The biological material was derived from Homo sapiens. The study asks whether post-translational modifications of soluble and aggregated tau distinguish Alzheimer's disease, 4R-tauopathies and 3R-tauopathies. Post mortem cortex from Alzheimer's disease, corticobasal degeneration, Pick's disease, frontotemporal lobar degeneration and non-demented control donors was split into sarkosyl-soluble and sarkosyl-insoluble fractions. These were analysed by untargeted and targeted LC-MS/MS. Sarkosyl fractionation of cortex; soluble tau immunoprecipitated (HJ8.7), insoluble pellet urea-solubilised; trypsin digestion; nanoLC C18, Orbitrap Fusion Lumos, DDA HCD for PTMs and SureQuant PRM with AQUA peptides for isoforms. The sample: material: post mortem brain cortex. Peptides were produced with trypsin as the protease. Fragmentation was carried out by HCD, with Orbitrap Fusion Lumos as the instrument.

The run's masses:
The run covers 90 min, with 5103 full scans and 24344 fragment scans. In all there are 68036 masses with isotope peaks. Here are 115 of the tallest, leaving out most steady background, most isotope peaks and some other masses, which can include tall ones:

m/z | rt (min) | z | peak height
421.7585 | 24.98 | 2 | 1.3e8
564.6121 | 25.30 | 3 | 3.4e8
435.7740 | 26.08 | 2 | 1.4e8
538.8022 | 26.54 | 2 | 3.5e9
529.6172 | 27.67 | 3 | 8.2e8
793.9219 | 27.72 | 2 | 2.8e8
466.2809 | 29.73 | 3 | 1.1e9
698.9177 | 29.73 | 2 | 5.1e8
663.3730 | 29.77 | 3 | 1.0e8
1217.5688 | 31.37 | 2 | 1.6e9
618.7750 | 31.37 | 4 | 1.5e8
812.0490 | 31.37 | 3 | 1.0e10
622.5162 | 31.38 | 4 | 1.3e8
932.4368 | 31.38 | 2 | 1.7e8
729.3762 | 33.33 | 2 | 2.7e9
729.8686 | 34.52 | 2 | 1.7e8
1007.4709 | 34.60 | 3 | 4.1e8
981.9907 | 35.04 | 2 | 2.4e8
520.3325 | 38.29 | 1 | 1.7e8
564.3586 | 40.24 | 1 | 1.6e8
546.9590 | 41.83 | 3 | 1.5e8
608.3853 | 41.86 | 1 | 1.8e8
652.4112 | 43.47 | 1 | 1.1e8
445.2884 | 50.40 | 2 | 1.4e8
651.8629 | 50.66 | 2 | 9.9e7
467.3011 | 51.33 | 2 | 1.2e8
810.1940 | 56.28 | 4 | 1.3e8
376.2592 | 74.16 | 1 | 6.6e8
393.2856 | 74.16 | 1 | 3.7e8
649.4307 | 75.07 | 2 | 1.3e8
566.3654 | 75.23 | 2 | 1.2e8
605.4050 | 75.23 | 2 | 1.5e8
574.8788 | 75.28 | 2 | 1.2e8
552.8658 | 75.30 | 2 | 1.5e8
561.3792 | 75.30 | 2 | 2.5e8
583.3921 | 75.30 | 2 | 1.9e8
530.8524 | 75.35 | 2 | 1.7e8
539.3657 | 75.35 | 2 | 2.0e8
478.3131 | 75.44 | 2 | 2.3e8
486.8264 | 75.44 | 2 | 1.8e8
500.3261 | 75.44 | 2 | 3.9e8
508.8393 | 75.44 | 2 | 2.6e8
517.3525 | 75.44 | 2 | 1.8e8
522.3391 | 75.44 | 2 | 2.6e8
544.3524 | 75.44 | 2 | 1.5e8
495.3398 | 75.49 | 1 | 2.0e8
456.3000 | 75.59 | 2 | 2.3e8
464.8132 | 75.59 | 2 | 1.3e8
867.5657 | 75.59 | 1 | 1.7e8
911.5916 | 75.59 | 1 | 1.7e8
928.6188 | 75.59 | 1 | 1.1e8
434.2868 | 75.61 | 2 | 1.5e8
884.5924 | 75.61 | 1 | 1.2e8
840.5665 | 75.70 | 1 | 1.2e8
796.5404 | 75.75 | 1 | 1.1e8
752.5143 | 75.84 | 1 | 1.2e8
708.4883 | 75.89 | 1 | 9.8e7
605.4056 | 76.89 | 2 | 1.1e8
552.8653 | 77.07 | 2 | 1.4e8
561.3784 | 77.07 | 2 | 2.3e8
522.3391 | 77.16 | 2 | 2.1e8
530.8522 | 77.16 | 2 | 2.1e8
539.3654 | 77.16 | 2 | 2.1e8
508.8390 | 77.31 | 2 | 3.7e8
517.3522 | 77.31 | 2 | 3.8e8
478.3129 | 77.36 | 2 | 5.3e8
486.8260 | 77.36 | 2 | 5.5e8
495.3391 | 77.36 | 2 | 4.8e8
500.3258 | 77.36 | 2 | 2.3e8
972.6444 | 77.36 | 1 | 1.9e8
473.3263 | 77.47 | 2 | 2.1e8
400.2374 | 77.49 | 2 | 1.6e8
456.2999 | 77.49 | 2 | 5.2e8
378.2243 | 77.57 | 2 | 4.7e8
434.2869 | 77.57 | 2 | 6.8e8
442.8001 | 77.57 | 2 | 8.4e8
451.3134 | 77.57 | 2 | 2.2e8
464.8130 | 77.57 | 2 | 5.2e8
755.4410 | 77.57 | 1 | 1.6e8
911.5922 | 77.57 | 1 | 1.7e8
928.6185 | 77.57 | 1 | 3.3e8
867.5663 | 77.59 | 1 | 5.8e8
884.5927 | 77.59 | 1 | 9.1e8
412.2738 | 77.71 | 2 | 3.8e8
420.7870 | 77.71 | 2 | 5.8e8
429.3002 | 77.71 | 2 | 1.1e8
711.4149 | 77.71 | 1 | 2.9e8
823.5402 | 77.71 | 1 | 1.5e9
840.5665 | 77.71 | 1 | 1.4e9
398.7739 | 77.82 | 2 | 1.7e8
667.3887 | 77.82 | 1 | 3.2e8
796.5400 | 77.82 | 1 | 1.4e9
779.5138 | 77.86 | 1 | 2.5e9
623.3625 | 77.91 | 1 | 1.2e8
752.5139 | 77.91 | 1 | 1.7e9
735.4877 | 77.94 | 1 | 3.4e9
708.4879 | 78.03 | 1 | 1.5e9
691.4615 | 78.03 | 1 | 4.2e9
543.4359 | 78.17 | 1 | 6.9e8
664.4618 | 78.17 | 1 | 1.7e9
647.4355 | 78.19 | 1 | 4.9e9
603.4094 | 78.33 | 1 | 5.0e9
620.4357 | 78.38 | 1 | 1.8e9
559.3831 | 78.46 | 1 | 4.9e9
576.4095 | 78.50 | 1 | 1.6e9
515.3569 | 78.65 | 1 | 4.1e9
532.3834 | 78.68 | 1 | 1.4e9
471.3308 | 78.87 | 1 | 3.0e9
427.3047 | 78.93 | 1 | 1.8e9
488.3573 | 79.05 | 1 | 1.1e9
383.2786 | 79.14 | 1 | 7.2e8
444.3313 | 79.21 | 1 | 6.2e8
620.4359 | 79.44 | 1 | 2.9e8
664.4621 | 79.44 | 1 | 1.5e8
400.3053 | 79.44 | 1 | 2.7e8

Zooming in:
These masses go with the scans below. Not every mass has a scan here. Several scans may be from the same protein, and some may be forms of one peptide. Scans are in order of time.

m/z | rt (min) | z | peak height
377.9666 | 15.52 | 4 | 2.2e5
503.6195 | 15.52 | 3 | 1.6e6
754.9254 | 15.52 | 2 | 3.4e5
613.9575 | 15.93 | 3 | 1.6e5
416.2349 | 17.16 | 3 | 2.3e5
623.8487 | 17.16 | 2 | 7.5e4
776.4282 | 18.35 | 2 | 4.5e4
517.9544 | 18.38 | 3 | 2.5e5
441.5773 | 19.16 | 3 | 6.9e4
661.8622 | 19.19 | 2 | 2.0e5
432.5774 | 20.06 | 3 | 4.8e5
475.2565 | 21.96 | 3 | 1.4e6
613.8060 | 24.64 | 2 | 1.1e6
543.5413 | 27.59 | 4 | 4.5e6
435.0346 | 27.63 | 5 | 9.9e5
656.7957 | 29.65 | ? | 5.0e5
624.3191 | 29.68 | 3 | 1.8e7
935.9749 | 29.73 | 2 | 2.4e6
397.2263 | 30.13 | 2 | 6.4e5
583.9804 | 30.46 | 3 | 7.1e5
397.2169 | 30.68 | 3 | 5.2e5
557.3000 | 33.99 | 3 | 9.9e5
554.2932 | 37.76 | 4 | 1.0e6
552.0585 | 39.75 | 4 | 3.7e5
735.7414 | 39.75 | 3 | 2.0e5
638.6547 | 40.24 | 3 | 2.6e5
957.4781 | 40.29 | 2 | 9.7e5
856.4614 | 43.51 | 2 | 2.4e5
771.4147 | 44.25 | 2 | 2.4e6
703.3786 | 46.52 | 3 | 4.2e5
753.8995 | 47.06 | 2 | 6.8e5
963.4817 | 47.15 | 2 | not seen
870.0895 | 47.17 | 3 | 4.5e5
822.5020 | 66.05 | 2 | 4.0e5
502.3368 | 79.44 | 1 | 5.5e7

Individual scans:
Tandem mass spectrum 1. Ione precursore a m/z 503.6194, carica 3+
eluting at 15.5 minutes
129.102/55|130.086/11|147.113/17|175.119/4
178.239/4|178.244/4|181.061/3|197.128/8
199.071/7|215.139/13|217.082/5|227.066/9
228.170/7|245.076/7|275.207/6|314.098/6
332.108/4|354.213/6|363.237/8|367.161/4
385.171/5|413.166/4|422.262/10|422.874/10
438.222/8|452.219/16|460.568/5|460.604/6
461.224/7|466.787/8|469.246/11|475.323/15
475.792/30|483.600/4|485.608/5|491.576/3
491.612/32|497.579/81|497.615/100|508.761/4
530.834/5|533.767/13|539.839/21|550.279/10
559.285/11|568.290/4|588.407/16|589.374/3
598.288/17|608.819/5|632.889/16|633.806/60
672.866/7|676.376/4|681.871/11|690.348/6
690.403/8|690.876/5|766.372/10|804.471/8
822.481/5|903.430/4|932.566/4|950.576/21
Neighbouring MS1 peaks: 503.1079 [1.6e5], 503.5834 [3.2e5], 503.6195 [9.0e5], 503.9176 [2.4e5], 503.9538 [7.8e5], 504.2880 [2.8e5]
Assigned peaks:
y1 +K	147.113
y2 +K	275.207
y4 +TV	475.323
y5 +L	588.407
y6 2+ +H	363.237
y9 +PGA	950.576
y9 2+	475.792
y10 2+ +K	539.839
y11 2+ +V	589.374
y12 2+ +S	632.889
y12 3+	422.262
y13 2+ +D	690.403
y13 3+	460.604
b2 +ED	245.076
b3 +S	332.108
b9 2+	461.224
b11 2+ +LT	568.290
b13 2+ +VK	681.871
y1-H2O	129.102
y1-NH3	130.086
y9-H2O	932.566
y9-H2O 2+	466.787
y10-H2O 2+	530.834
b2-H2O	227.066
b3-H2O	314.098
b4-H2O	413.166
b8-H2O	766.372
b9-H2O	903.430
b9-H2O 2+	452.219
b10-H2O 2+	508.761
b11-H2O 2+	559.285
b12-H2O 2+	608.819
b13-H2O 2+	672.866
a2	217.082
precursor-H2O 3+	497.615
LT-H2O internal	197.128
LT internal	215.139
VK internal	228.170
KPGA internal	354.213
Match: EDSVKPGAHLTVKK - 99%

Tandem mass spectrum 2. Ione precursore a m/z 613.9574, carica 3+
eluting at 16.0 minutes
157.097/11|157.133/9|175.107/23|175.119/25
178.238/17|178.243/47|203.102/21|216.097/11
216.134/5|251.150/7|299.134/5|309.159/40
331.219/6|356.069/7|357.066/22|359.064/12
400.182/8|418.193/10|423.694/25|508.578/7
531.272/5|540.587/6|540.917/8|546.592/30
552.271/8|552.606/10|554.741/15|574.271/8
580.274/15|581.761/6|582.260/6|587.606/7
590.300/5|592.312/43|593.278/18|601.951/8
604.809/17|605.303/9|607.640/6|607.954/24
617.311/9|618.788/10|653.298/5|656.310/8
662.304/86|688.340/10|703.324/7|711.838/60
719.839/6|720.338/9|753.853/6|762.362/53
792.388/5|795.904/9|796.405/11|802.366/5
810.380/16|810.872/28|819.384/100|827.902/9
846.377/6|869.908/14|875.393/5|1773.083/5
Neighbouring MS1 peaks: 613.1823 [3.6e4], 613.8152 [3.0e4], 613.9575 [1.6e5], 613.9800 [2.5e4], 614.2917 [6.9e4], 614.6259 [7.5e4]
Assigned peaks:
y1 +R	175.119
y5	617.311
y5 2+	309.159
y7 +NN(+0.98)	846.377
y7 2+	423.694
y9 2+ +FD	554.741
y10 2+ +K	618.788
y11 2+ +S	662.304
y12 2+ +V	711.838
y13 2+ +T	762.362
y13 3+	508.578
y14 2+ +N	819.384
y14 3+	546.592
y15 2+ +T	869.908
y15 3+	580.274
b2 +TT	203.102
b4 +NT	418.193
y11-H2O 2+	653.298
y12-NH3 2+	703.324
y13-NH3 2+	753.853
y14-H2O 2+	810.380
y14-NH3 2+	810.872
b3-H2O	299.134
b4-H2O	400.182
a2	175.107
precursor-H2O 3+	607.954
TN internal	216.097
SK internal	216.134
Match: TTNTVSKFDNN(+0.98)GNRDR - 98%

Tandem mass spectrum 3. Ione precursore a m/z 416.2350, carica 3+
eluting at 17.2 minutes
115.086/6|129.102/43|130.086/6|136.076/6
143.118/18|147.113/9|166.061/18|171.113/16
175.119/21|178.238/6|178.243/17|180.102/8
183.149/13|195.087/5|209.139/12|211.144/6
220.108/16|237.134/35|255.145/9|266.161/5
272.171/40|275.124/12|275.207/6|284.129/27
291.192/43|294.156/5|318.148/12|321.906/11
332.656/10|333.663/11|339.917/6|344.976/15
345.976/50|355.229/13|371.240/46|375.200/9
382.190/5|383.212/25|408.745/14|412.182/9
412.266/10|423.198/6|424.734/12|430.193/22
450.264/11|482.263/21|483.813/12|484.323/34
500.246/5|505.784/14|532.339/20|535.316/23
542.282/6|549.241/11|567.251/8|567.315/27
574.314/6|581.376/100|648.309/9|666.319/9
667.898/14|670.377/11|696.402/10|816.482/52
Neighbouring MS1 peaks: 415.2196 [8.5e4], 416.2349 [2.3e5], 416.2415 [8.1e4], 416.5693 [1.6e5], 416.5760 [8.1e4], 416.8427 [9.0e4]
Assigned peaks:
y1 +R	175.119
y2 +P	272.171
y3 +V	371.240
y4 +L	484.323
y5 +P	581.376
y5 2+	291.192
y6 +D	696.402
y9 2+ +GEK	505.784
y10 2+ +H	574.314
y10 3+	383.212
b2 +VH	237.134
b3 +G	294.156
b4 +E	423.198
b6 +KD	666.319
b6 2+	333.663
b7 2+ +P	382.190
y2-NH3	255.145
b6-H2O	648.309
a2	209.139
a3	266.161
GEKD internal	430.193
Match: VHGEKDPLVPR - 99%

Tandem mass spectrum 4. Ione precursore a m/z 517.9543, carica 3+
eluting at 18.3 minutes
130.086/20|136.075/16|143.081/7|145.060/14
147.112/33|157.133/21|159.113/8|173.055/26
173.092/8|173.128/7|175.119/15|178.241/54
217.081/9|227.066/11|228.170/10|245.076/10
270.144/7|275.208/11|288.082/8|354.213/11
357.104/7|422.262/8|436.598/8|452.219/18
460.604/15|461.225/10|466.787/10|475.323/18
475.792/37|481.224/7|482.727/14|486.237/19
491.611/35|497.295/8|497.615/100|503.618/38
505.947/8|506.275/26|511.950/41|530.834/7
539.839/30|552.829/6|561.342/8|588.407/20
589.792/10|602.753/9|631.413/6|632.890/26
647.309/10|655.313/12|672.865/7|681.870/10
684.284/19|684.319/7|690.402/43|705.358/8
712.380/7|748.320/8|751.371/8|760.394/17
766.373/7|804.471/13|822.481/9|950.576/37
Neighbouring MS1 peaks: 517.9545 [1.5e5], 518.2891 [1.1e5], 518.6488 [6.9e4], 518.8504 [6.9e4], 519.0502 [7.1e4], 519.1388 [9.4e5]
Relative to scan 1, the neutral mass is about 43.00 Da heavier. Recurring here: scan 1's y5, y9, y9 2+, y10 2+, y12 2+, y12 3+, y13 2+ and y13 3+. Shifted by that mass, divided by the ion's charge: scan 1's b2 to 288.082, b9 2+ to 482.727, b11 2+ to 589.792.
Assigned peaks:
y1 +K	147.112
y2 +K	275.208
y4 +TV	475.323
y5 +L	588.407
y9	950.576
y9 2+	475.792
y10 2+ +K	539.839
y12 2+ +SV	632.890
y12 3+	422.262
y13 2+ +D	690.402
y13 3+	460.604
b1 +(+43.01)-E	173.055
b2 +D	288.082
b9 2+	482.727
b11 2+ +LT	589.792
y1-NH3	130.086
y9-H2O 2+	466.787
y10-H2O 2+	530.834
b3-H2O	357.104
a1	145.060
precursor-H2O 3+	511.950
KPGA internal	354.213
Match: (+43.01)-EDSVKPGAHLTVKK - 90%

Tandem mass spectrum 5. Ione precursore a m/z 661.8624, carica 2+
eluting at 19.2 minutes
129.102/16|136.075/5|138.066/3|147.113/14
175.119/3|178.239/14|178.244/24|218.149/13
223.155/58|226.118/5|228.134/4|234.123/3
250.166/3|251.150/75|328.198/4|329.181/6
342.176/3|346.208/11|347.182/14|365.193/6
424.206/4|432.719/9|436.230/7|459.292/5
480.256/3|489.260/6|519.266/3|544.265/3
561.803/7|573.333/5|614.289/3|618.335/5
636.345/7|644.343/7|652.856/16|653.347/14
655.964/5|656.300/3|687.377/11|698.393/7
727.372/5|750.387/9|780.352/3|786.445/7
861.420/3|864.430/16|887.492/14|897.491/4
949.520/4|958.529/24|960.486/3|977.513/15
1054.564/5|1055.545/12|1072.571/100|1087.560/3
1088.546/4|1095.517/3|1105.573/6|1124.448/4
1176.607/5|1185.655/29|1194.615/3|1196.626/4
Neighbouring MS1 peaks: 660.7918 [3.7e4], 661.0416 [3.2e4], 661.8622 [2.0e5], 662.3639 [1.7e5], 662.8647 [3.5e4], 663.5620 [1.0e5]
Assigned peaks:
y1 +K	147.113
y2 +A	218.149
y3 +Q	346.208
y4 +L	459.292
y5 +N	573.333
y6 +N	687.377
y7 +V	786.445
y8 +T	887.492
y9 +A	958.529
y10 +N	1072.571
y11 +L	1185.655
b2 +HL	251.150
b3 +N	365.193
b4 +A	436.230
b6 +TV	636.345
b7 +N	750.387
b8 +N	864.430
b8 2+	432.719
b9 +L	977.513
b9 2+	489.260
b10 +Q	1105.573
b11 +A	1176.607
y1-H2O	129.102
y3-H2O	328.198
y3-NH3	329.181
y10-H2O	1054.564
y10-NH3	1055.545
b3-H2O	347.182
b5-H2O	519.266
b6-H2O	618.335
b8-NH3 2+	424.206
b9-NH3	960.486
b9-H2O 2+	480.256
b10-H2O	1087.560
b10-NH3	1088.546
a2	223.155
a9	949.520
precursor-H2O 2+	652.856
precursor-NH3 2+	653.347
LN internal	228.134
NNL internal	342.176
Match: HLNATVNNLQAK - 99%

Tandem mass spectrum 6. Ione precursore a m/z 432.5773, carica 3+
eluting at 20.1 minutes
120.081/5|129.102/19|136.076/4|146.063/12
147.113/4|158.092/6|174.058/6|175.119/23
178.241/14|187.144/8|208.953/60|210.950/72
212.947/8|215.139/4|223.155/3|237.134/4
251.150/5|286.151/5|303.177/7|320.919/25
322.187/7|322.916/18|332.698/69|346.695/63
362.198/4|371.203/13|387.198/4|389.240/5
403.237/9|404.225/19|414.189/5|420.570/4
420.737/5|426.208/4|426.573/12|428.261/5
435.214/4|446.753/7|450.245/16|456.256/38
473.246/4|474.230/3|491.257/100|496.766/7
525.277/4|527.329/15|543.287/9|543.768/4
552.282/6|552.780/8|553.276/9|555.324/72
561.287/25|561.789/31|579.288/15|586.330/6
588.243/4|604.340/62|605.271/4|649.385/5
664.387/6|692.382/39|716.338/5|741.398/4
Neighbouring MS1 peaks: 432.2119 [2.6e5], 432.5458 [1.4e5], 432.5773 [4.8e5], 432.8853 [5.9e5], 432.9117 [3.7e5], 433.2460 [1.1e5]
Assigned peaks:
y1 +R	175.119
y3 +GA	303.177
y4 +T	404.225
y5 +S	491.257
y6 +L	604.340
y7 +H	741.398
y7 2+	371.203
y8 2+ +V	420.737
b4	456.256
b5 +V	555.324
b6 +H	692.382
b6 2+	346.695
b7 2+ +L	403.237
b8 2+ +S	446.753
y1-NH3	158.092
y3-NH3	286.151
y4-NH3	387.198
y5-H2O	473.246
y5-NH3	474.230
y6-H2O	586.330
y7-H2O 2+	362.198
a4	428.261
a5	527.329
a6	664.387
precursor-H2O 3+	426.573
HL-CO internal	223.155
VH internal	237.134
HL internal	251.150
Match: GRLEVHLSTGAR - 99%

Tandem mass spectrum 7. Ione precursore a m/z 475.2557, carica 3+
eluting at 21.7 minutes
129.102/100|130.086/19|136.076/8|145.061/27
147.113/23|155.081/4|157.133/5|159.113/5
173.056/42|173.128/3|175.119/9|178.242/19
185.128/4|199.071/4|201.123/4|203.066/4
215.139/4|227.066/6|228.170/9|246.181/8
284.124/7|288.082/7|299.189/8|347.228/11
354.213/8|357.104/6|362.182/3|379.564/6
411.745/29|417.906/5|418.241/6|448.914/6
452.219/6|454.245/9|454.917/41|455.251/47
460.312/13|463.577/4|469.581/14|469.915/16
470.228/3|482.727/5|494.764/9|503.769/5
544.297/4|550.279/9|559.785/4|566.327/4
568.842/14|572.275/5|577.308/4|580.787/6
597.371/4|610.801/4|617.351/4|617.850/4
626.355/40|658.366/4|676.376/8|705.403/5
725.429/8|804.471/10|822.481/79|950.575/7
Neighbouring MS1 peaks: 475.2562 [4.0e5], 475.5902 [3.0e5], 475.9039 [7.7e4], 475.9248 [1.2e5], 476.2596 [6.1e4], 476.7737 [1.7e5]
Relative to scan 4, the neutral mass is about 128.10 Da lighter. Recurring here: that scan's b1, b2, b9 2+ and y1. Shifted by that mass, divided by the ion's charge: scan 4's y4 to 347.228 (y3 here), y5 to 460.312 (y4 here), y9 to 822.481 (y8 here), y9 2+ to 411.745 (y8 2+ here), y12 2+ to 568.842 (y11 2+ here).
Assigned peaks:
y1 +K	147.113
y2 +V	246.181
y3 +T	347.228
y4 +L	460.312
y5 +H	597.371
y5 2+	299.189
y7 +GA	725.429
y8 +P	822.481
y8 2+	411.745
y9 +K	950.575
y11 2+ +SV	568.842
y11 3+	379.564
y12 2+ +D	626.355
y12 3+	417.906
b1 +(+43.01)-E	173.056
b2 +D	288.082
b9 2+	482.727
y1-H2O	129.102
y1-NH3	130.086
y2-H2O	228.170
y7-H2O 2+	354.213
y8-H2O	804.471
y12-H2O 2+	617.351
b3-H2O	357.104
b11-H2O 2+	580.787
a1	145.061
precursor-NH3 3+	469.581
PG internal	155.081
TV-CO internal	173.128
TV internal	201.123
DS internal	203.066
LT internal	215.139
PGAHLT internal	577.308
y12 3+ isotope	418.241
precursor-NH3 3+ isotope	469.915
y12-H2O 2+ isotope	617.850
Match: (+43.01)-EDSVKPGAHLTVK - 90%

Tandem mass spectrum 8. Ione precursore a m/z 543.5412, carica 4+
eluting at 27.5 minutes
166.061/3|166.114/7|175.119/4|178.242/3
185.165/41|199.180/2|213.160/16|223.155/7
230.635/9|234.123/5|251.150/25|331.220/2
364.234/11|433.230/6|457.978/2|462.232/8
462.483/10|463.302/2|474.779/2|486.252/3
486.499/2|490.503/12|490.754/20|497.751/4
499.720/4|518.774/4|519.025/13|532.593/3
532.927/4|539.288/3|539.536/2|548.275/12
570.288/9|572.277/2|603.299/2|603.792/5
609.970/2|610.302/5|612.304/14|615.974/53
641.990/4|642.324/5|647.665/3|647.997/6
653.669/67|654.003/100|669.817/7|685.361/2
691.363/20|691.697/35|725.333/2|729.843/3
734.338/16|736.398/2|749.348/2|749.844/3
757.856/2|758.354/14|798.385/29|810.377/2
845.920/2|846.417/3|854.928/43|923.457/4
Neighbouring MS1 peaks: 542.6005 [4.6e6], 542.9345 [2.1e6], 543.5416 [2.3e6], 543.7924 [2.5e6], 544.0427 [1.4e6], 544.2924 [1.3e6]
Assigned peaks:
y1 +R	175.119
y2 +R	331.220
y2 2+	166.114
y3 2+ +E	230.635
y6 2+ +YLE	433.230
y7 2+ +E	497.751
y8 2+ +T	548.275
y9 2+ +Q	612.304
y10 2+ +D	669.817
y11 2+ +E	734.338
y12 2+ +K	798.385
y12 3+	532.593
y13 2+ +L	854.928
y13 3+	570.288
y14 2+ +H	923.457
y14 3+	615.974
y14 4+	462.232
y15 3+ +L	653.669
y15 4+	490.503
y16 3+ +I	691.363
y16 4+	518.774
b2 +VI	213.160
b4 +LH	463.302
b8 2+	474.779
y4-NH3	572.277
y5-NH3	685.361
y9-H2O 2+	603.299
y9-NH3 2+	603.792
y11-H2O 2+	725.333
y13-H2O 2+	845.920
y13-NH3 2+	846.417
a2	185.165
precursor-NH3 4+	539.288
LH-CO internal	223.155
LH internal	251.150
ILH internal	364.234
LKED internal	486.252
y14 4+ isotope	462.483
y15 4+ isotope	490.754
y12 3+ isotope	532.927
precursor-NH3 4+ isotope	539.536
y15 3+ isotope	654.003
y16 3+ isotope	691.697
Match: VILHLKEDQTEYLEERR - 99%

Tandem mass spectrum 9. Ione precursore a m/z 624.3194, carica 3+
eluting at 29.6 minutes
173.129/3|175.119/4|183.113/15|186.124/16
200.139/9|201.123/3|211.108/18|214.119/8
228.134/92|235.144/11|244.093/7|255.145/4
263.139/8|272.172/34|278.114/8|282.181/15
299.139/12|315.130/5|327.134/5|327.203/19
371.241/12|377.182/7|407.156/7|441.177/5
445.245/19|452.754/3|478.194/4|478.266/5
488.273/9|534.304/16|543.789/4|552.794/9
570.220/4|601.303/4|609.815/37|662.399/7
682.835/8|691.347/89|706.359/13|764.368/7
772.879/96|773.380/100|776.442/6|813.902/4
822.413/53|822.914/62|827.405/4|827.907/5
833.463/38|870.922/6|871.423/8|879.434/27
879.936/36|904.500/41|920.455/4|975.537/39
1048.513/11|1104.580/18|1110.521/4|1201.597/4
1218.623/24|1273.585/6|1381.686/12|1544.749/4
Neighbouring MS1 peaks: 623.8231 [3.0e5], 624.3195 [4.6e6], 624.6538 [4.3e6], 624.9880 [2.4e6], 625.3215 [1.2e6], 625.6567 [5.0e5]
Assigned peaks:
y1 +R	175.119
y2 +P	272.172
y3 +V	371.241
y3 2+	186.124
y4 +Y	534.304
y5 +K	662.399
y6 +N	776.442
y7 +G	833.463
y8 +A	904.500
y8 2+	452.754
y9 +A	975.537
y9 2+	488.273
y10 +E	1104.580
y10 2+	552.794
y11 +N	1218.623
y11 2+	609.815
y12 +Y	1381.686
y12 2+	691.347
y13 +Y	1544.749
y13 2+	772.879
y14 2+ +V	822.413
y15 2+ +N	879.434
b2 +IN	228.134
b3 +V	327.203
y2-NH3	255.145
y10-H2O 2+	543.789
y11-NH3	1201.597
y11-NH3 2+	601.303
y12-NH3 2+	682.835
y13-NH3 2+	764.368
y14-NH3 2+	813.902
y15-NH3 2+	870.922
b2-NH3	211.108
a2	200.139
NV internal	214.119
VY-CO internal	235.144
NE internal	244.093
VY internal	263.139
YN internal	278.114
YY-CO internal	299.139
NEA internal	315.130
YY internal	327.134
NVY internal	377.182
YNE internal	407.156
YYN internal	441.177
YNEA internal	478.194
YYNE internal	570.220
y13 2+ isotope	773.380
y14 2+ isotope	822.914
y15-NH3 2+ isotope	871.423
y15 2+ isotope	879.936
Match: INVYYNEAAGNKYVPR - 99%

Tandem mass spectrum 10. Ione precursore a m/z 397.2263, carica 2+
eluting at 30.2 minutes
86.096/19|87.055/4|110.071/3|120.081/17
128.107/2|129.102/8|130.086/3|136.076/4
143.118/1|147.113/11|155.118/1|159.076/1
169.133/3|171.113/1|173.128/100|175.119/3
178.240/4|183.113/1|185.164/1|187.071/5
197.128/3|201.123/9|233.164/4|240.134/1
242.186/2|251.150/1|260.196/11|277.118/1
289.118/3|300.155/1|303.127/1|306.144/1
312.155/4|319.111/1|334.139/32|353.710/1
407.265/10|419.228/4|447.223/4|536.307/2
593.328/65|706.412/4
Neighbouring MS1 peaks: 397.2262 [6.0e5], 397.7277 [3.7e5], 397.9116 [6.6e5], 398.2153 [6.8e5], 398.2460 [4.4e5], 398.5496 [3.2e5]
Assigned peaks:
y1 +K	147.113
y2 +I	260.196
y3 +F	407.265
y4 +E	536.307
y5 +G	593.328
y6 +L	706.412
y6 2+	353.710
b2 +SL	201.123
y1-H2O	129.102
y1-NH3	130.086
y2-H2O	242.186
b2-H2O	183.113
b3-H2O	240.134
a2	173.128
LG-CO internal	143.118
GE-CO internal	159.076
LG internal	171.113
GE internal	187.071
EF internal	277.118
LGE internal	300.155
GEF internal	334.139
LGEF internal	447.223
immonium L/I	86.096
immonium F	120.081
Match: SLGEFIK - 99%

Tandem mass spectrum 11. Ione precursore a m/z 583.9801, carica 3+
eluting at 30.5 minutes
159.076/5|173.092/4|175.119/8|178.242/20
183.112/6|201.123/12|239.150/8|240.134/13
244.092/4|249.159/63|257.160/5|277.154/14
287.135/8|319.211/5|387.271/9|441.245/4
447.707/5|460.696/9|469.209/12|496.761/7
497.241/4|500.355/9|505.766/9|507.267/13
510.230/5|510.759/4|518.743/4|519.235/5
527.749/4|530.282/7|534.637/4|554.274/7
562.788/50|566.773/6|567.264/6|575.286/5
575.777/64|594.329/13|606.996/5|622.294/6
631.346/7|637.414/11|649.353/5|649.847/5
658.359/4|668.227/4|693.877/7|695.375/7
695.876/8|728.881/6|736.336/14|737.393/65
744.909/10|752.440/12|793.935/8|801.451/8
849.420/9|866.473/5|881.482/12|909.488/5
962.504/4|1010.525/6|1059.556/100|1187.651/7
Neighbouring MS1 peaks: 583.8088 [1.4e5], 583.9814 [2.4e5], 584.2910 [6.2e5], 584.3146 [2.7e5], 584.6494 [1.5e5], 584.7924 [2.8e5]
Assigned peaks:
y1 +R	175.119
y4 +GQF	507.267
y5 +D	622.294
y6 +N	736.336
y7 +L	849.420
y8 +L	962.504
y9 +P	1059.556
y9 2+	530.282
y10 +K	1187.651
y10 2+	594.329
y11 2+ +Q	658.359
y12 2+ +A	693.877
y13 2+ +S	737.393
y14 2+ +L	793.935
b2 +YL	277.154
y11-H2O 2+	649.353
y11-NH3 2+	649.847
y13-NH3 2+	728.881
a2	249.159
SA internal	159.076
LS-H2O internal	183.112
LS internal	201.123
QK internal	257.160
SAQ internal	287.135
Match: YLSAQKPLLNDGQFR - 99%

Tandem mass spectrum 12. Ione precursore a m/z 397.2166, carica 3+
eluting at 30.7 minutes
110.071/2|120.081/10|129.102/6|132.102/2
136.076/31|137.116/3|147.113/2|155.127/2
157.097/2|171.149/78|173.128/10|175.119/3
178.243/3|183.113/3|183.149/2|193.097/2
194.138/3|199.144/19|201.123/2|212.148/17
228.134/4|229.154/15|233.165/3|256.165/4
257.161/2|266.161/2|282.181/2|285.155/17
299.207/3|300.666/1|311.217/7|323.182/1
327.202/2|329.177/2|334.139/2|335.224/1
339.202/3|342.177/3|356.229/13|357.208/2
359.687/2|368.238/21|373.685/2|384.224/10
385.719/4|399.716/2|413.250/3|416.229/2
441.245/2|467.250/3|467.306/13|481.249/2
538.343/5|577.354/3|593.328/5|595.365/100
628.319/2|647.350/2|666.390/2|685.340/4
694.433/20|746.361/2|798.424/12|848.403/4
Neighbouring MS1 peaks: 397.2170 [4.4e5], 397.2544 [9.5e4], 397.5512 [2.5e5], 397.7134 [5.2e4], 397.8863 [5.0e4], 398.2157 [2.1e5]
Assigned peaks:
y1 +I	132.102
y2 +P	229.154
b2 +KH	266.161
b4 +SQ	481.249
b5 +F	628.319
b7 +IG	798.424
b7 2+	399.716
immonium H	110.071
immonium F	120.081
immonium Y	136.076
Match: KHSQFIGYPI - 65% or KHSQFLGYPI - 20% or other - 15%
The sequence fits with Ile and with Leu.

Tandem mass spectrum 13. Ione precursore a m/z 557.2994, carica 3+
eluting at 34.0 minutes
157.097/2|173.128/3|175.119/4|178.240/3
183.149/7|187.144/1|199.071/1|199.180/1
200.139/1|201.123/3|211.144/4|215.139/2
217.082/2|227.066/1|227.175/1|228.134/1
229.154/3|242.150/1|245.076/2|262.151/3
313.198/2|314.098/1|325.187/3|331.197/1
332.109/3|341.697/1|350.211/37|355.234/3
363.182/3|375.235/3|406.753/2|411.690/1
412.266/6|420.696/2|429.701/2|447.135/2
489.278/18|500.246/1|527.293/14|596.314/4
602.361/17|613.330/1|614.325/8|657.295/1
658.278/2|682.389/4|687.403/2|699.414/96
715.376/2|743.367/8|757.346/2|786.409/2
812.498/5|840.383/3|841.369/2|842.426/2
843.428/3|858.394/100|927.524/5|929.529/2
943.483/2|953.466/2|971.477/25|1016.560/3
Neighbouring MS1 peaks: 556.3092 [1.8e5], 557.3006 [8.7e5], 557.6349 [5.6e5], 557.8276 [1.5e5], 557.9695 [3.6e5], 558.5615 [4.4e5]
Assigned peaks:
y1 +R	175.119
y2 +S	262.151
y3 +L	375.235
y4 +N	489.278
y5 +L	602.361
y6 +P	699.414
y6 2+	350.211
y7 +I	812.498
y7 2+	406.753
y8 +D	927.524
b3 +RGV	313.198
b4 +V	412.266
b5 +D	527.293
b6 +S	614.325
b7 +E	743.367
b8 +D	858.394
b8 2+	429.701
b9 +I	971.477
y6-NH3	682.389
y6-NH3 2+	341.697
b6-H2O	596.314
b7-H2O 2+	363.182
b8-H2O	840.383
b8-NH3	841.369
b8-H2O 2+	420.696
b9-H2O	953.466
a7	715.376
a9	943.483
GV internal	157.097
LS-CO internal	173.128
IP-CO internal	183.149
SE-H2O internal	199.071
LN-CO internal	200.139
LS internal	201.123
IP internal	211.144
SE internal	217.082
ED-H2O internal	227.066
LN internal	228.134
ED internal	245.076
DSE-H2O internal	314.098
PLN internal	325.187
DSE internal	332.109
DSED internal	447.135
Match: RGVVDSEDIPLNLSR - 50% or RGVVDSEDLPLNISR - 50%
The sequence fits with Ile and with Leu.

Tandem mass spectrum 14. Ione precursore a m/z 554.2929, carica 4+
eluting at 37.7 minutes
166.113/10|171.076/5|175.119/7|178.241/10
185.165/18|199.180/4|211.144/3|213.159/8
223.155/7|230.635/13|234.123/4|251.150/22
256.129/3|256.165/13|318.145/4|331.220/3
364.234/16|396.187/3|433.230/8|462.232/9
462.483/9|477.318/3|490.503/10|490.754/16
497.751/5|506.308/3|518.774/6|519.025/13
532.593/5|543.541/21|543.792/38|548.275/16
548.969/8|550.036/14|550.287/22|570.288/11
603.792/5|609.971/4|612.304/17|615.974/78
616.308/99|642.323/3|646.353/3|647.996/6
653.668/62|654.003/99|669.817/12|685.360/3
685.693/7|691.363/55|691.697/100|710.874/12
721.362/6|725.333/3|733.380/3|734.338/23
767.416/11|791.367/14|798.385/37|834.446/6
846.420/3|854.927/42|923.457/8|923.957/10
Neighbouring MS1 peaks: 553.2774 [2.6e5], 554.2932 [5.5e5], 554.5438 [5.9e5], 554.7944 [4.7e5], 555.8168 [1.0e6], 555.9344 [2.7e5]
Relative to scan 8, the neutral mass is about 43.01 Da heavier. Shared peaks include scan 8's y13 3+, y14 2+, y14 3+, y14 4+, y15 3+, y15 4+, y16 3+ and y16 4+. Shifted by that mass: that scan's b2 to 256.165, b4 to 506.308.
Assigned peaks:
y1 +R	175.119
y2 +R	331.220
y2 2+	166.113
y3 2+ +E	230.635
y6 2+ +YLE	433.230
y7 2+ +E	497.751
y8 2+ +T	548.275
y9 2+ +Q	612.304
y10 2+ +D	669.817
y11 2+ +E	734.338
y12 2+ +K	798.385
y12 3+	532.593
y13 2+ +L	854.927
y13 3+	570.288
y14 2+ +H	923.457
y14 3+	615.974
y14 4+	462.232
y15 3+ +L	653.668
y15 4+	490.503
y16 3+ +I	691.363
y16 4+	518.774
b2 +(+43.01)-VI	256.165
b4 +LH	506.308
y5-NH3	685.360
y9-NH3 2+	603.792
y11-H2O 2+	725.333
y13-NH3 2+	846.420
precursor-NH3 4+	550.036
LH-CO internal	223.155
LH internal	251.150
ILH internal	364.234
ILHL internal	477.318
y14 4+ isotope	462.483
y15 4+ isotope	490.754
y16 4+ isotope	519.025
precursor-NH3 4+ isotope	550.287
y14 3+ isotope	616.308
y15 3+ isotope	654.003
y16 3+ isotope	691.697
y14 2+ isotope	923.957
Match: (+43.01)-VILHLKEDQTEYLEERR - 65% or other - 35%

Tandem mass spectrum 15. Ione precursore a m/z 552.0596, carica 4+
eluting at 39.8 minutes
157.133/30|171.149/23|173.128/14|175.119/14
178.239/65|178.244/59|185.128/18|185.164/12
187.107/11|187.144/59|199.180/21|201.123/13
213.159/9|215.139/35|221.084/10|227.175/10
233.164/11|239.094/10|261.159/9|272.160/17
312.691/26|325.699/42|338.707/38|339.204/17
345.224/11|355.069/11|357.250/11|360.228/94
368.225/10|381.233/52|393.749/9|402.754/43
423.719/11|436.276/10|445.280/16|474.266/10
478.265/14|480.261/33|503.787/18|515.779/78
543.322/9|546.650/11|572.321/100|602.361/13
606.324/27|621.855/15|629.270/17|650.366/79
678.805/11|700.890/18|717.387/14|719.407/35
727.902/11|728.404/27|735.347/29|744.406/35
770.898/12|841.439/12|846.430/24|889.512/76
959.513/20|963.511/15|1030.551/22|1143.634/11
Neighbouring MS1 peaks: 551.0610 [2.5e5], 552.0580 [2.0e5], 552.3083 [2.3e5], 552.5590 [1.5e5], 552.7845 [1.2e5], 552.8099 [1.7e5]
Assigned peaks:
y1 +R	175.119
y3 +LG	345.224
y4 +E	474.266
y5 +K	602.361
y6 +D	717.387
y7 +E	846.430
y7 2+	423.719
y8 +L	959.513
y8 2+	480.261
y9 +A	1030.551
y9 2+	515.779
y10 +L	1143.634
y10 2+	572.321
y11 2+ +V	621.855
y12 2+ +G	650.366
y13 2+ +T	700.890
y14 2+ +S	744.406
b9	963.511
Match: VKLFTESTGVLALEDKELGR - 98%

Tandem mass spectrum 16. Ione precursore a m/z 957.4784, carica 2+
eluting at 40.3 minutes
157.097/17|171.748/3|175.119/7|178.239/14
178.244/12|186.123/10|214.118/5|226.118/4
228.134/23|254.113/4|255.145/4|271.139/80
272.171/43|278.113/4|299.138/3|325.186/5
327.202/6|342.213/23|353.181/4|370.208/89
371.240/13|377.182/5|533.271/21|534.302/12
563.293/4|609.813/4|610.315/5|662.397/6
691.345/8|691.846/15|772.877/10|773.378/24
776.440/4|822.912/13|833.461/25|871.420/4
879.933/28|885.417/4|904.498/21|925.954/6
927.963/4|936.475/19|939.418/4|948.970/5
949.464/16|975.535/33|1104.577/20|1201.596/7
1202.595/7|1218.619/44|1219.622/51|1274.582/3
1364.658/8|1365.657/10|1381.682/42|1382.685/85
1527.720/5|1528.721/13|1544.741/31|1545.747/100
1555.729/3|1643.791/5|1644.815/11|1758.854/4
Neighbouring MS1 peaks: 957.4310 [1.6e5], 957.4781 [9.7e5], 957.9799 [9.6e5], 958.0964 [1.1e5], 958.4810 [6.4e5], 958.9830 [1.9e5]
Relative to scan 9, the neutral mass is about 43.01 Da heavier. The peaks in common include that scan's y9, y10, y11, y11 2+, y12, y12 2+, y13 and y13 2+. Moved by the same mass: scan 9's b2 to 271.139, b3 to 370.208.
Assigned peaks:
y1 +R	175.119
y2 +P	272.171
y3 +V	371.240
y4 +Y	534.302
y5 +K	662.397
y6 +N	776.440
y7 +G	833.461
y8 +A	904.498
y9 +A	975.535
y10 +E	1104.577
y11 +N	1218.619
y11 2+	609.813
y12 +Y	1381.682
y12 2+	691.345
y13 +Y	1544.741
y13 2+	772.877
b1 +(+43.01)-I	157.097
b2 +N	271.139
b3 +V	370.208
b4 +Y	533.271
b7 +YNE	939.418
y2-NH3	255.145
y11-NH3	1201.596
y12-NH3	1364.658
y13-NH3	1527.720
b2-NH3	254.113
b3-NH3	353.181
a3	342.213
precursor-NH3 2+	948.970
NV-CO internal	186.123
NV internal	214.118
YN internal	278.113
NVY internal	377.182
y11 2+ isotope	610.315
y11-NH3 isotope	1202.595
y11 isotope	1219.622
y12-NH3 isotope	1365.657
Match: (+43.01)-INVYYNEAAGNKYVPR - 90%

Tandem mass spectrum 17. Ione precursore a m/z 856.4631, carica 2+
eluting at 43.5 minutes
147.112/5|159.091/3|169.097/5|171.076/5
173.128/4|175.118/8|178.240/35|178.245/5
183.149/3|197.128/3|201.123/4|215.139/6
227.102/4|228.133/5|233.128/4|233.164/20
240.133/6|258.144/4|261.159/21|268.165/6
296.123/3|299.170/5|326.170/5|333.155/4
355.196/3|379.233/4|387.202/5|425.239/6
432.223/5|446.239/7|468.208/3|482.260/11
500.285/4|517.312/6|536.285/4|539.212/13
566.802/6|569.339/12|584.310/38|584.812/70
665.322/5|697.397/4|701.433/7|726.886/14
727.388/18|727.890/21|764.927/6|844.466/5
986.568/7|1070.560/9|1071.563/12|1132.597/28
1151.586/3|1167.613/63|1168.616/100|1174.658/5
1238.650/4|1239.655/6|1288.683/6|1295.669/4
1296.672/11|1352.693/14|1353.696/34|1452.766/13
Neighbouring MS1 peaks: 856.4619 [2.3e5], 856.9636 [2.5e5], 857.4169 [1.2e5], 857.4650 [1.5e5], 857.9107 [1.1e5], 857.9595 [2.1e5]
Assigned peaks:
y1 +R	175.118
y5	569.339
y6 +Q	697.397
y7 +F	844.466
y9 +PE	1070.560
y10 +P	1167.613
y10 2+	584.310
y11 +A	1238.650
y12 +G	1295.669
y13 +G	1352.693
b2 +LF	261.159
a2	233.164
Match: LFVGGAPPEFQPSPLR - 99%

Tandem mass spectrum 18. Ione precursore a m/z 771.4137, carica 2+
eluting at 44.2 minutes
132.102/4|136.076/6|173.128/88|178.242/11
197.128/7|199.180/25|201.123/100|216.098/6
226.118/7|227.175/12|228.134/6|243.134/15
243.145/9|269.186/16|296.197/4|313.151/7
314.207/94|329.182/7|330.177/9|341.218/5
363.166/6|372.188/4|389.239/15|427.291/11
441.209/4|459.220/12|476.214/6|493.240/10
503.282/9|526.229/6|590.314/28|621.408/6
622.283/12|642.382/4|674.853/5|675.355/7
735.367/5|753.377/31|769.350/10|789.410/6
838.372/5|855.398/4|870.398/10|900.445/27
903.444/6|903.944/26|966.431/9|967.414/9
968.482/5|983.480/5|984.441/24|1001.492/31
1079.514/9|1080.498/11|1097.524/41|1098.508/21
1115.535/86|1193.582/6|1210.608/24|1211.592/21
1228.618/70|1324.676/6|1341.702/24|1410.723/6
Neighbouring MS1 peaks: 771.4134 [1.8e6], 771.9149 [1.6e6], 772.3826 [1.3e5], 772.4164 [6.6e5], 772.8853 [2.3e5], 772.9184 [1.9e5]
Assigned peaks:
y1 +I	132.102
y3 +KE	389.239
y4 +N	503.282
y5 +S	590.314
y6 +Y	753.377
y7 +F	900.445
y8 +T	1001.492
y9 +N	1115.535
y10 +I	1228.618
y11 +I	1341.702
b2 +SL	201.123
b3 +I	314.207
b4 +I	427.291
b6 +NT	642.382
b12	1410.723
y2-H2O	243.134
y6-H2O	735.367
y8-H2O	983.480
y9-H2O	1097.524
y9-NH3	1098.508
y10-H2O	1210.608
y10-NH3	1211.592
y11-NH3	1324.676
b3-H2O	296.197
a2	173.128
LI-CO internal	199.180
NT internal	216.098
LI internal	227.175
IN internal	228.134
NK internal	243.145
INT internal	329.182
SNK internal	330.177
IIN internal	341.218
NTF internal	363.166
NKE internal	372.188
SNKE internal	459.220
YSNK internal	493.240
NTFY internal	526.229
immonium Y	136.076
Match: SLIINTFYSNKEI - 99%

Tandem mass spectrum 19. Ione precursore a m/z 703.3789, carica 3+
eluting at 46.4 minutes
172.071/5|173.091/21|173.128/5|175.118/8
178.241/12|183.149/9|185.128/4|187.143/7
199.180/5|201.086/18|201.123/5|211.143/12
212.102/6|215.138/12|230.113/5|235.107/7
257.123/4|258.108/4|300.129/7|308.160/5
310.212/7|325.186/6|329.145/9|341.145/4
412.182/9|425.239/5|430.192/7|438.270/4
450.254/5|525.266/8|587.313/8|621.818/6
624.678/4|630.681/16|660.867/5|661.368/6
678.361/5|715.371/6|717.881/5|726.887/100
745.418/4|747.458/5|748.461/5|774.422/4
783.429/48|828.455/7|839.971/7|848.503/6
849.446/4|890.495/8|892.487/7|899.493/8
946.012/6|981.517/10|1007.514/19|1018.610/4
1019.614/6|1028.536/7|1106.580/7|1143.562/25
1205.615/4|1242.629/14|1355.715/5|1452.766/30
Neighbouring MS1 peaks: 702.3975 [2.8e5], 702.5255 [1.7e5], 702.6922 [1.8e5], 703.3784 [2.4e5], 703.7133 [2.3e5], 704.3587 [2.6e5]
Assigned peaks:
y4	450.254
y5 +H	587.313
y6 +Q	715.371
y7 +L	828.455
y8 +A	899.493
y9 +E	1028.536
y10 +D	1143.562
y11 +V	1242.629
y11 2+	621.818
y12 +L	1355.715
y12 2+	678.361
y13 +P	1452.766
y13 2+	726.887
y14 2+ +L	783.429
y15 2+ +I	839.971
y16 2+ +T	890.495
b2 +AE	201.086
b3 +Q	329.145
b4 +T	430.192
b18 2+	981.517
y13-H2O 2+	717.881
y14-H2O 2+	774.422
y17-NH3 2+	946.012
b4-H2O	412.182
b5-H2O	525.266
a2	173.091
LP-CO internal	183.149
AL internal	185.128
TI-CO internal	187.143
LP internal	211.143
QT-H2O internal	212.102
TI internal	215.138
QT internal	230.113
EQ internal	258.108
PLV internal	310.212
PLVD internal	425.239
Match: AEQTILPLVDEALQHTTTK - 99%

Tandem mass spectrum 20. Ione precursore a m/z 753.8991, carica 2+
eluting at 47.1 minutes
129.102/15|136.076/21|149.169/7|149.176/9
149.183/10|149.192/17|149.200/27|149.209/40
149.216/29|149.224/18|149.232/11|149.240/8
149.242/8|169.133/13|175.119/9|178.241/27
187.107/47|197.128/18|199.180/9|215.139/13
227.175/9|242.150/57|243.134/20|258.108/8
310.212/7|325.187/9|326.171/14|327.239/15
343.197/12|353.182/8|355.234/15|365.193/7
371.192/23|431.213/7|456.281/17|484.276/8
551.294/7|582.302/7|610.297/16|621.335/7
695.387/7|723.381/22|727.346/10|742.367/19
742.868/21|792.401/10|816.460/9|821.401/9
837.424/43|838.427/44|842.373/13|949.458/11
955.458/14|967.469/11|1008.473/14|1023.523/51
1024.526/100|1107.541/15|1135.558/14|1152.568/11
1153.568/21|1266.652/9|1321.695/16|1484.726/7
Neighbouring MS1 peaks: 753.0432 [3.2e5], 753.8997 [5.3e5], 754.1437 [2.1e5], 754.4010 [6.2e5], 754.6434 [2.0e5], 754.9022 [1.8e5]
Assigned peaks:
y2 +PA	187.107
y5 +HLN	551.294
y9	1023.523
y10 +E	1152.568
b3 +AGL	242.150
b4 +L	355.234
b5 +E	484.276
a4	327.239
a5	456.281
Match: AGLLEPEVFHLNPA - 70% or other - 30%

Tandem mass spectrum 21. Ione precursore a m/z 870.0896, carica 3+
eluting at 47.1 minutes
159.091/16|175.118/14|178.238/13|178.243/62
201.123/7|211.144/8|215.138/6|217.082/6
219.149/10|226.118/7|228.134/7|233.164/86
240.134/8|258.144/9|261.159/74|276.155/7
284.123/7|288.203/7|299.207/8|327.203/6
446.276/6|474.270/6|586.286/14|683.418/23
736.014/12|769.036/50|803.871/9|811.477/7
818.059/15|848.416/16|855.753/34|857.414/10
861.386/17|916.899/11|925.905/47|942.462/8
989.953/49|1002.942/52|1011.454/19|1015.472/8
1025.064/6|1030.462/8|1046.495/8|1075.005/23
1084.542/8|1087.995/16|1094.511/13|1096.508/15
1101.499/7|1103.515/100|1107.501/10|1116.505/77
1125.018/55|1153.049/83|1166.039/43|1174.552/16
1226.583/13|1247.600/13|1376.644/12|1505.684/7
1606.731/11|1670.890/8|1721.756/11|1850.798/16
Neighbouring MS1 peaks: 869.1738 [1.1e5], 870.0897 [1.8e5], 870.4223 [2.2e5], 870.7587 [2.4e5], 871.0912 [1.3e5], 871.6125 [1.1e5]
Assigned peaks:
y2 +EK	276.155
y4 +YF	586.286
y6 +RD	857.414
y8 +NL	1084.542
y9 +Y	1247.600
y10 +E	1376.644
y11 +E	1505.684
y12 +T	1606.731
y12 2+	803.871
y13 +D	1721.756
y13 2+	861.386
y14 +E	1850.798
y14 2+	925.905
y15 2+ +K(+43.01)	1011.454
y17 2+ +GI	1096.508
y18 2+ +G	1125.018
y19 2+ +V	1174.552
b2 +IF	261.159
b5 +VGG	474.270
y2-H2O	258.144
y14-H2O 2+	916.899
y15-NH3 2+	1002.942
y17-NH3 2+	1087.995
y18-NH3 2+	1116.505
y19-NH3 2+	1166.039
a2	233.164
a5	446.276
DT internal	217.082
NL internal	228.134
VGGI internal	327.203
Match: IFVGGIK(+43.01)EDTEEYNLRDYFEK - 80% or (+43.01)-IFVGGIKEDTEEYNLRDYFEK - 5%
Localization is not certain.

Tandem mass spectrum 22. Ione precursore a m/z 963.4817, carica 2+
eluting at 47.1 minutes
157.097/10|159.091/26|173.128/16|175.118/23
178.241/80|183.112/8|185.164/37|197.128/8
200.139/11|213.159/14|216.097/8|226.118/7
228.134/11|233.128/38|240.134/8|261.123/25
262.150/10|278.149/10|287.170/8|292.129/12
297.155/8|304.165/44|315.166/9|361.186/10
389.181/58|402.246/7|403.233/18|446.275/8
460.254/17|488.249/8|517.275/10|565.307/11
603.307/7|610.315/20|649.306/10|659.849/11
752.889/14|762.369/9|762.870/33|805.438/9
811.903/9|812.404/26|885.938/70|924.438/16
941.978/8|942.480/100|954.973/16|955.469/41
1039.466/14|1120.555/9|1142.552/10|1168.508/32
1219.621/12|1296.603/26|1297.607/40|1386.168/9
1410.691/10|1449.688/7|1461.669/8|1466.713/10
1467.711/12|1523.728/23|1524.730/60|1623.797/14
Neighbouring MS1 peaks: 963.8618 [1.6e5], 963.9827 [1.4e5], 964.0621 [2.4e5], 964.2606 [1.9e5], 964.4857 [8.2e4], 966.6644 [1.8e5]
Assigned peaks:
y1 +R	175.118
y3 +NL	402.246
y4 +Y	565.307
y7 +TEE	924.438
y8 +D	1039.466
y9 +E	1168.508
y10 +K	1296.603
y12 +GI	1466.713
y13 +G	1523.728
y13 2+	762.369
y14 2+ +V	811.903
b1 +(+43.01)-I	157.097
b2 +F	304.165
b3 +V	403.233
b4 +G	460.254
b5 +G	517.275
b13	1524.730
y12-NH3	1449.688
precursor-NH3 2+	954.973
GGI internal	228.134
FVGG internal	361.186
y10 isotope	1297.607
y12 isotope	1467.711
Match: (+43.01)-IFVGGIKEDTEEYNLR - 85% or other - 15%

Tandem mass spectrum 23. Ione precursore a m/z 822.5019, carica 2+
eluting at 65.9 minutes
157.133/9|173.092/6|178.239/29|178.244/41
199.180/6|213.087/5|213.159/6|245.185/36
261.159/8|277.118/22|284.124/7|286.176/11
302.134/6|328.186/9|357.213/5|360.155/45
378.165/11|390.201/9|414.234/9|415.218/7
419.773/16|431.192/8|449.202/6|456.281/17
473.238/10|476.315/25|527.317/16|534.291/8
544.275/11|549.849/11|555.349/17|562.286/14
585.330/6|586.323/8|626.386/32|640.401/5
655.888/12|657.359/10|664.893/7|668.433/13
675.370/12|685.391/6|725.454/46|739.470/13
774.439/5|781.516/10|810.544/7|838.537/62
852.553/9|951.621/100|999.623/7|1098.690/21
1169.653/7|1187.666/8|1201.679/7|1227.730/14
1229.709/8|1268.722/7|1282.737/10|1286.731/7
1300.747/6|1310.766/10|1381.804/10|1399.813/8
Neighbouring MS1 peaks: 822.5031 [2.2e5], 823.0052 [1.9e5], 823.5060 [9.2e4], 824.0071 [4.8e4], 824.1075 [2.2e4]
Assigned peaks:
y2 +LL	245.185
b4	414.234
b5 +L	527.317
b6 +V	626.386
b7 +V	725.454
b8 +L	838.537
b8 2+	419.773
b9 +L	951.621
b9 2+	476.315
b10 +F	1098.690
b10 2+	549.849
b11 +E	1227.730
b12 2+ +T	664.893
b13 +A	1399.813
y6-H2O	675.370
b12-H2O	1310.766
b12-H2O 2+	655.888
b13-H2O	1381.804
a8	810.544
TA internal	173.092
LV internal	213.159
LF internal	261.159
FE internal	277.118
ETA-H2O internal	284.124
TAL internal	286.176
ETA internal	302.134
DLV internal	328.186
KDL internal	357.213
FET-H2O internal	360.155
FET internal	378.165
LFE internal	390.201
ETAL internal	415.218
FETA internal	449.202
VKDL internal	456.281
Match: AVKDLVVLLFETALL - 99%

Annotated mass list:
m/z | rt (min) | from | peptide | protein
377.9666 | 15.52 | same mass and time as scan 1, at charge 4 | EDSVKPGAHLTVKK | HNRNPA3
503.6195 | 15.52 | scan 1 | EDSVKPGAHLTVKK | HNRNPA3
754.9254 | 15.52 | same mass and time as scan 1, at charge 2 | EDSVKPGAHLTVKK | HNRNPA3
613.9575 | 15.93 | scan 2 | TTNTVSKFDNN(+0.98)GNRDR | PRKCB
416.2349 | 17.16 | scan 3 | VHGEKDPLVPR | BPHL
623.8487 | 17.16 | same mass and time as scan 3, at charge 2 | VHGEKDPLVPR | BPHL
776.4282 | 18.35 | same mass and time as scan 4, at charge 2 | (+43.01)-EDSVKPGAHLTVKK | HNRNPA3
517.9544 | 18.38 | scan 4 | (+43.01)-EDSVKPGAHLTVKK | HNRNPA3
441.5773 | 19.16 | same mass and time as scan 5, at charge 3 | HLNATVNNLQAK | RUFY3
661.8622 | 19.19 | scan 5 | HLNATVNNLQAK | RUFY3
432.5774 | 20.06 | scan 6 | GRLEVHLSTGAR | LAMA2
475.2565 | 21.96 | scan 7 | (+43.01)-EDSVKPGAHLTVK | HNRNPA3
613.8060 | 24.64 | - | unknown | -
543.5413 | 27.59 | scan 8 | VILHLKEDQTEYLEERR | HSP90AB1 (or a close relative)
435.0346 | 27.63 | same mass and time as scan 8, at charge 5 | VILHLKEDQTEYLEERR | HSP90AB1 (or a close relative)
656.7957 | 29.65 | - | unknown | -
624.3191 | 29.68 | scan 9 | INVYYNEAAGNKYVPR | TUBB2A
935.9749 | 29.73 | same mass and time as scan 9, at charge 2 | INVYYNEAAGNKYVPR | TUBB2A
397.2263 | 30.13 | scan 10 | SLGEFIK | LAMA2
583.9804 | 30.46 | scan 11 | YLSAQKPLLNDGQFR | CPT2
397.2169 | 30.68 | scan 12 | KHSQFIGYPI (I or L uncertain) | HSP90AB1 (or a close relative)
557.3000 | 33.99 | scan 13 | RGVVDSEDIPLNLSR (I or L uncertain) | HSP90AB1 (or a close relative)
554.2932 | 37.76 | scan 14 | (+43.01)-VILHLKEDQTEYLEERR (uncertain) | HSP90AB1 (or a close relative), if the peptide is right
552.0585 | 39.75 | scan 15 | VKLFTESTGVLALEDKELGR | CADPS (or a close relative)
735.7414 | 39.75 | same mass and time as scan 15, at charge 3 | VKLFTESTGVLALEDKELGR | CADPS (or a close relative)
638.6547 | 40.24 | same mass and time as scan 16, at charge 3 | (+43.01)-INVYYNEAAGNKYVPR | TUBB2A
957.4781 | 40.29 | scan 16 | (+43.01)-INVYYNEAAGNKYVPR | TUBB2A
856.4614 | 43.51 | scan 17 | LFVGGAPPEFQPSPLR | LAMA2
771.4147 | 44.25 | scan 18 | SLIINTFYSNKEI | HSP90AB1 (or a close relative)
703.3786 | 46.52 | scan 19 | AEQTILPLVDEALQHTTTK | LAMA2
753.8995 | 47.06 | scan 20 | AGLLEPEVFHLNPA (uncertain) | CPT2, if the peptide is right
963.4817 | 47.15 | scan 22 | (+43.01)-IFVGGIKEDTEEYNLR | HNRNPA3
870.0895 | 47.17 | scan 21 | IFVGGIK(+43.01)EDTEEYNLRDYFEK (site uncertain) | HNRNPA3
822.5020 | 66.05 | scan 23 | AVKDLVVLLFETALL | HSP90AB1 (or a close relative)
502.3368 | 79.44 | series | likely an ethoxylated polymer, in a series 44.026 Da apart in neutral mass | -

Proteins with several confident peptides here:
- Scans 1, 4, 7, 21 and 22: 4 peptides of Heterogeneous nuclear ribonucleoprotein A3 (HNRNPA3, P51991). These scans cover residues 114-148 of its 378 residues.
- Scans 6, 10, 17 and 19: 4 peptides of Laminin subunit alpha-2 (LAMA2, P24043). These scans cover residues 1190-1208, 1677-1683, 2593-2604 and 2660-2675 of its 3122 residues.
- Scans 8, 12, 13, 18 and 23: 5 peptides of Heat shock protein HSP 90-beta (HSP90AB1, P08238). These scans cover residues 26-38, 181-197, 204-213, 378-392 and 650-664 of its 724 residues. Each could also come from a close relative. Scan 14 may belong here too.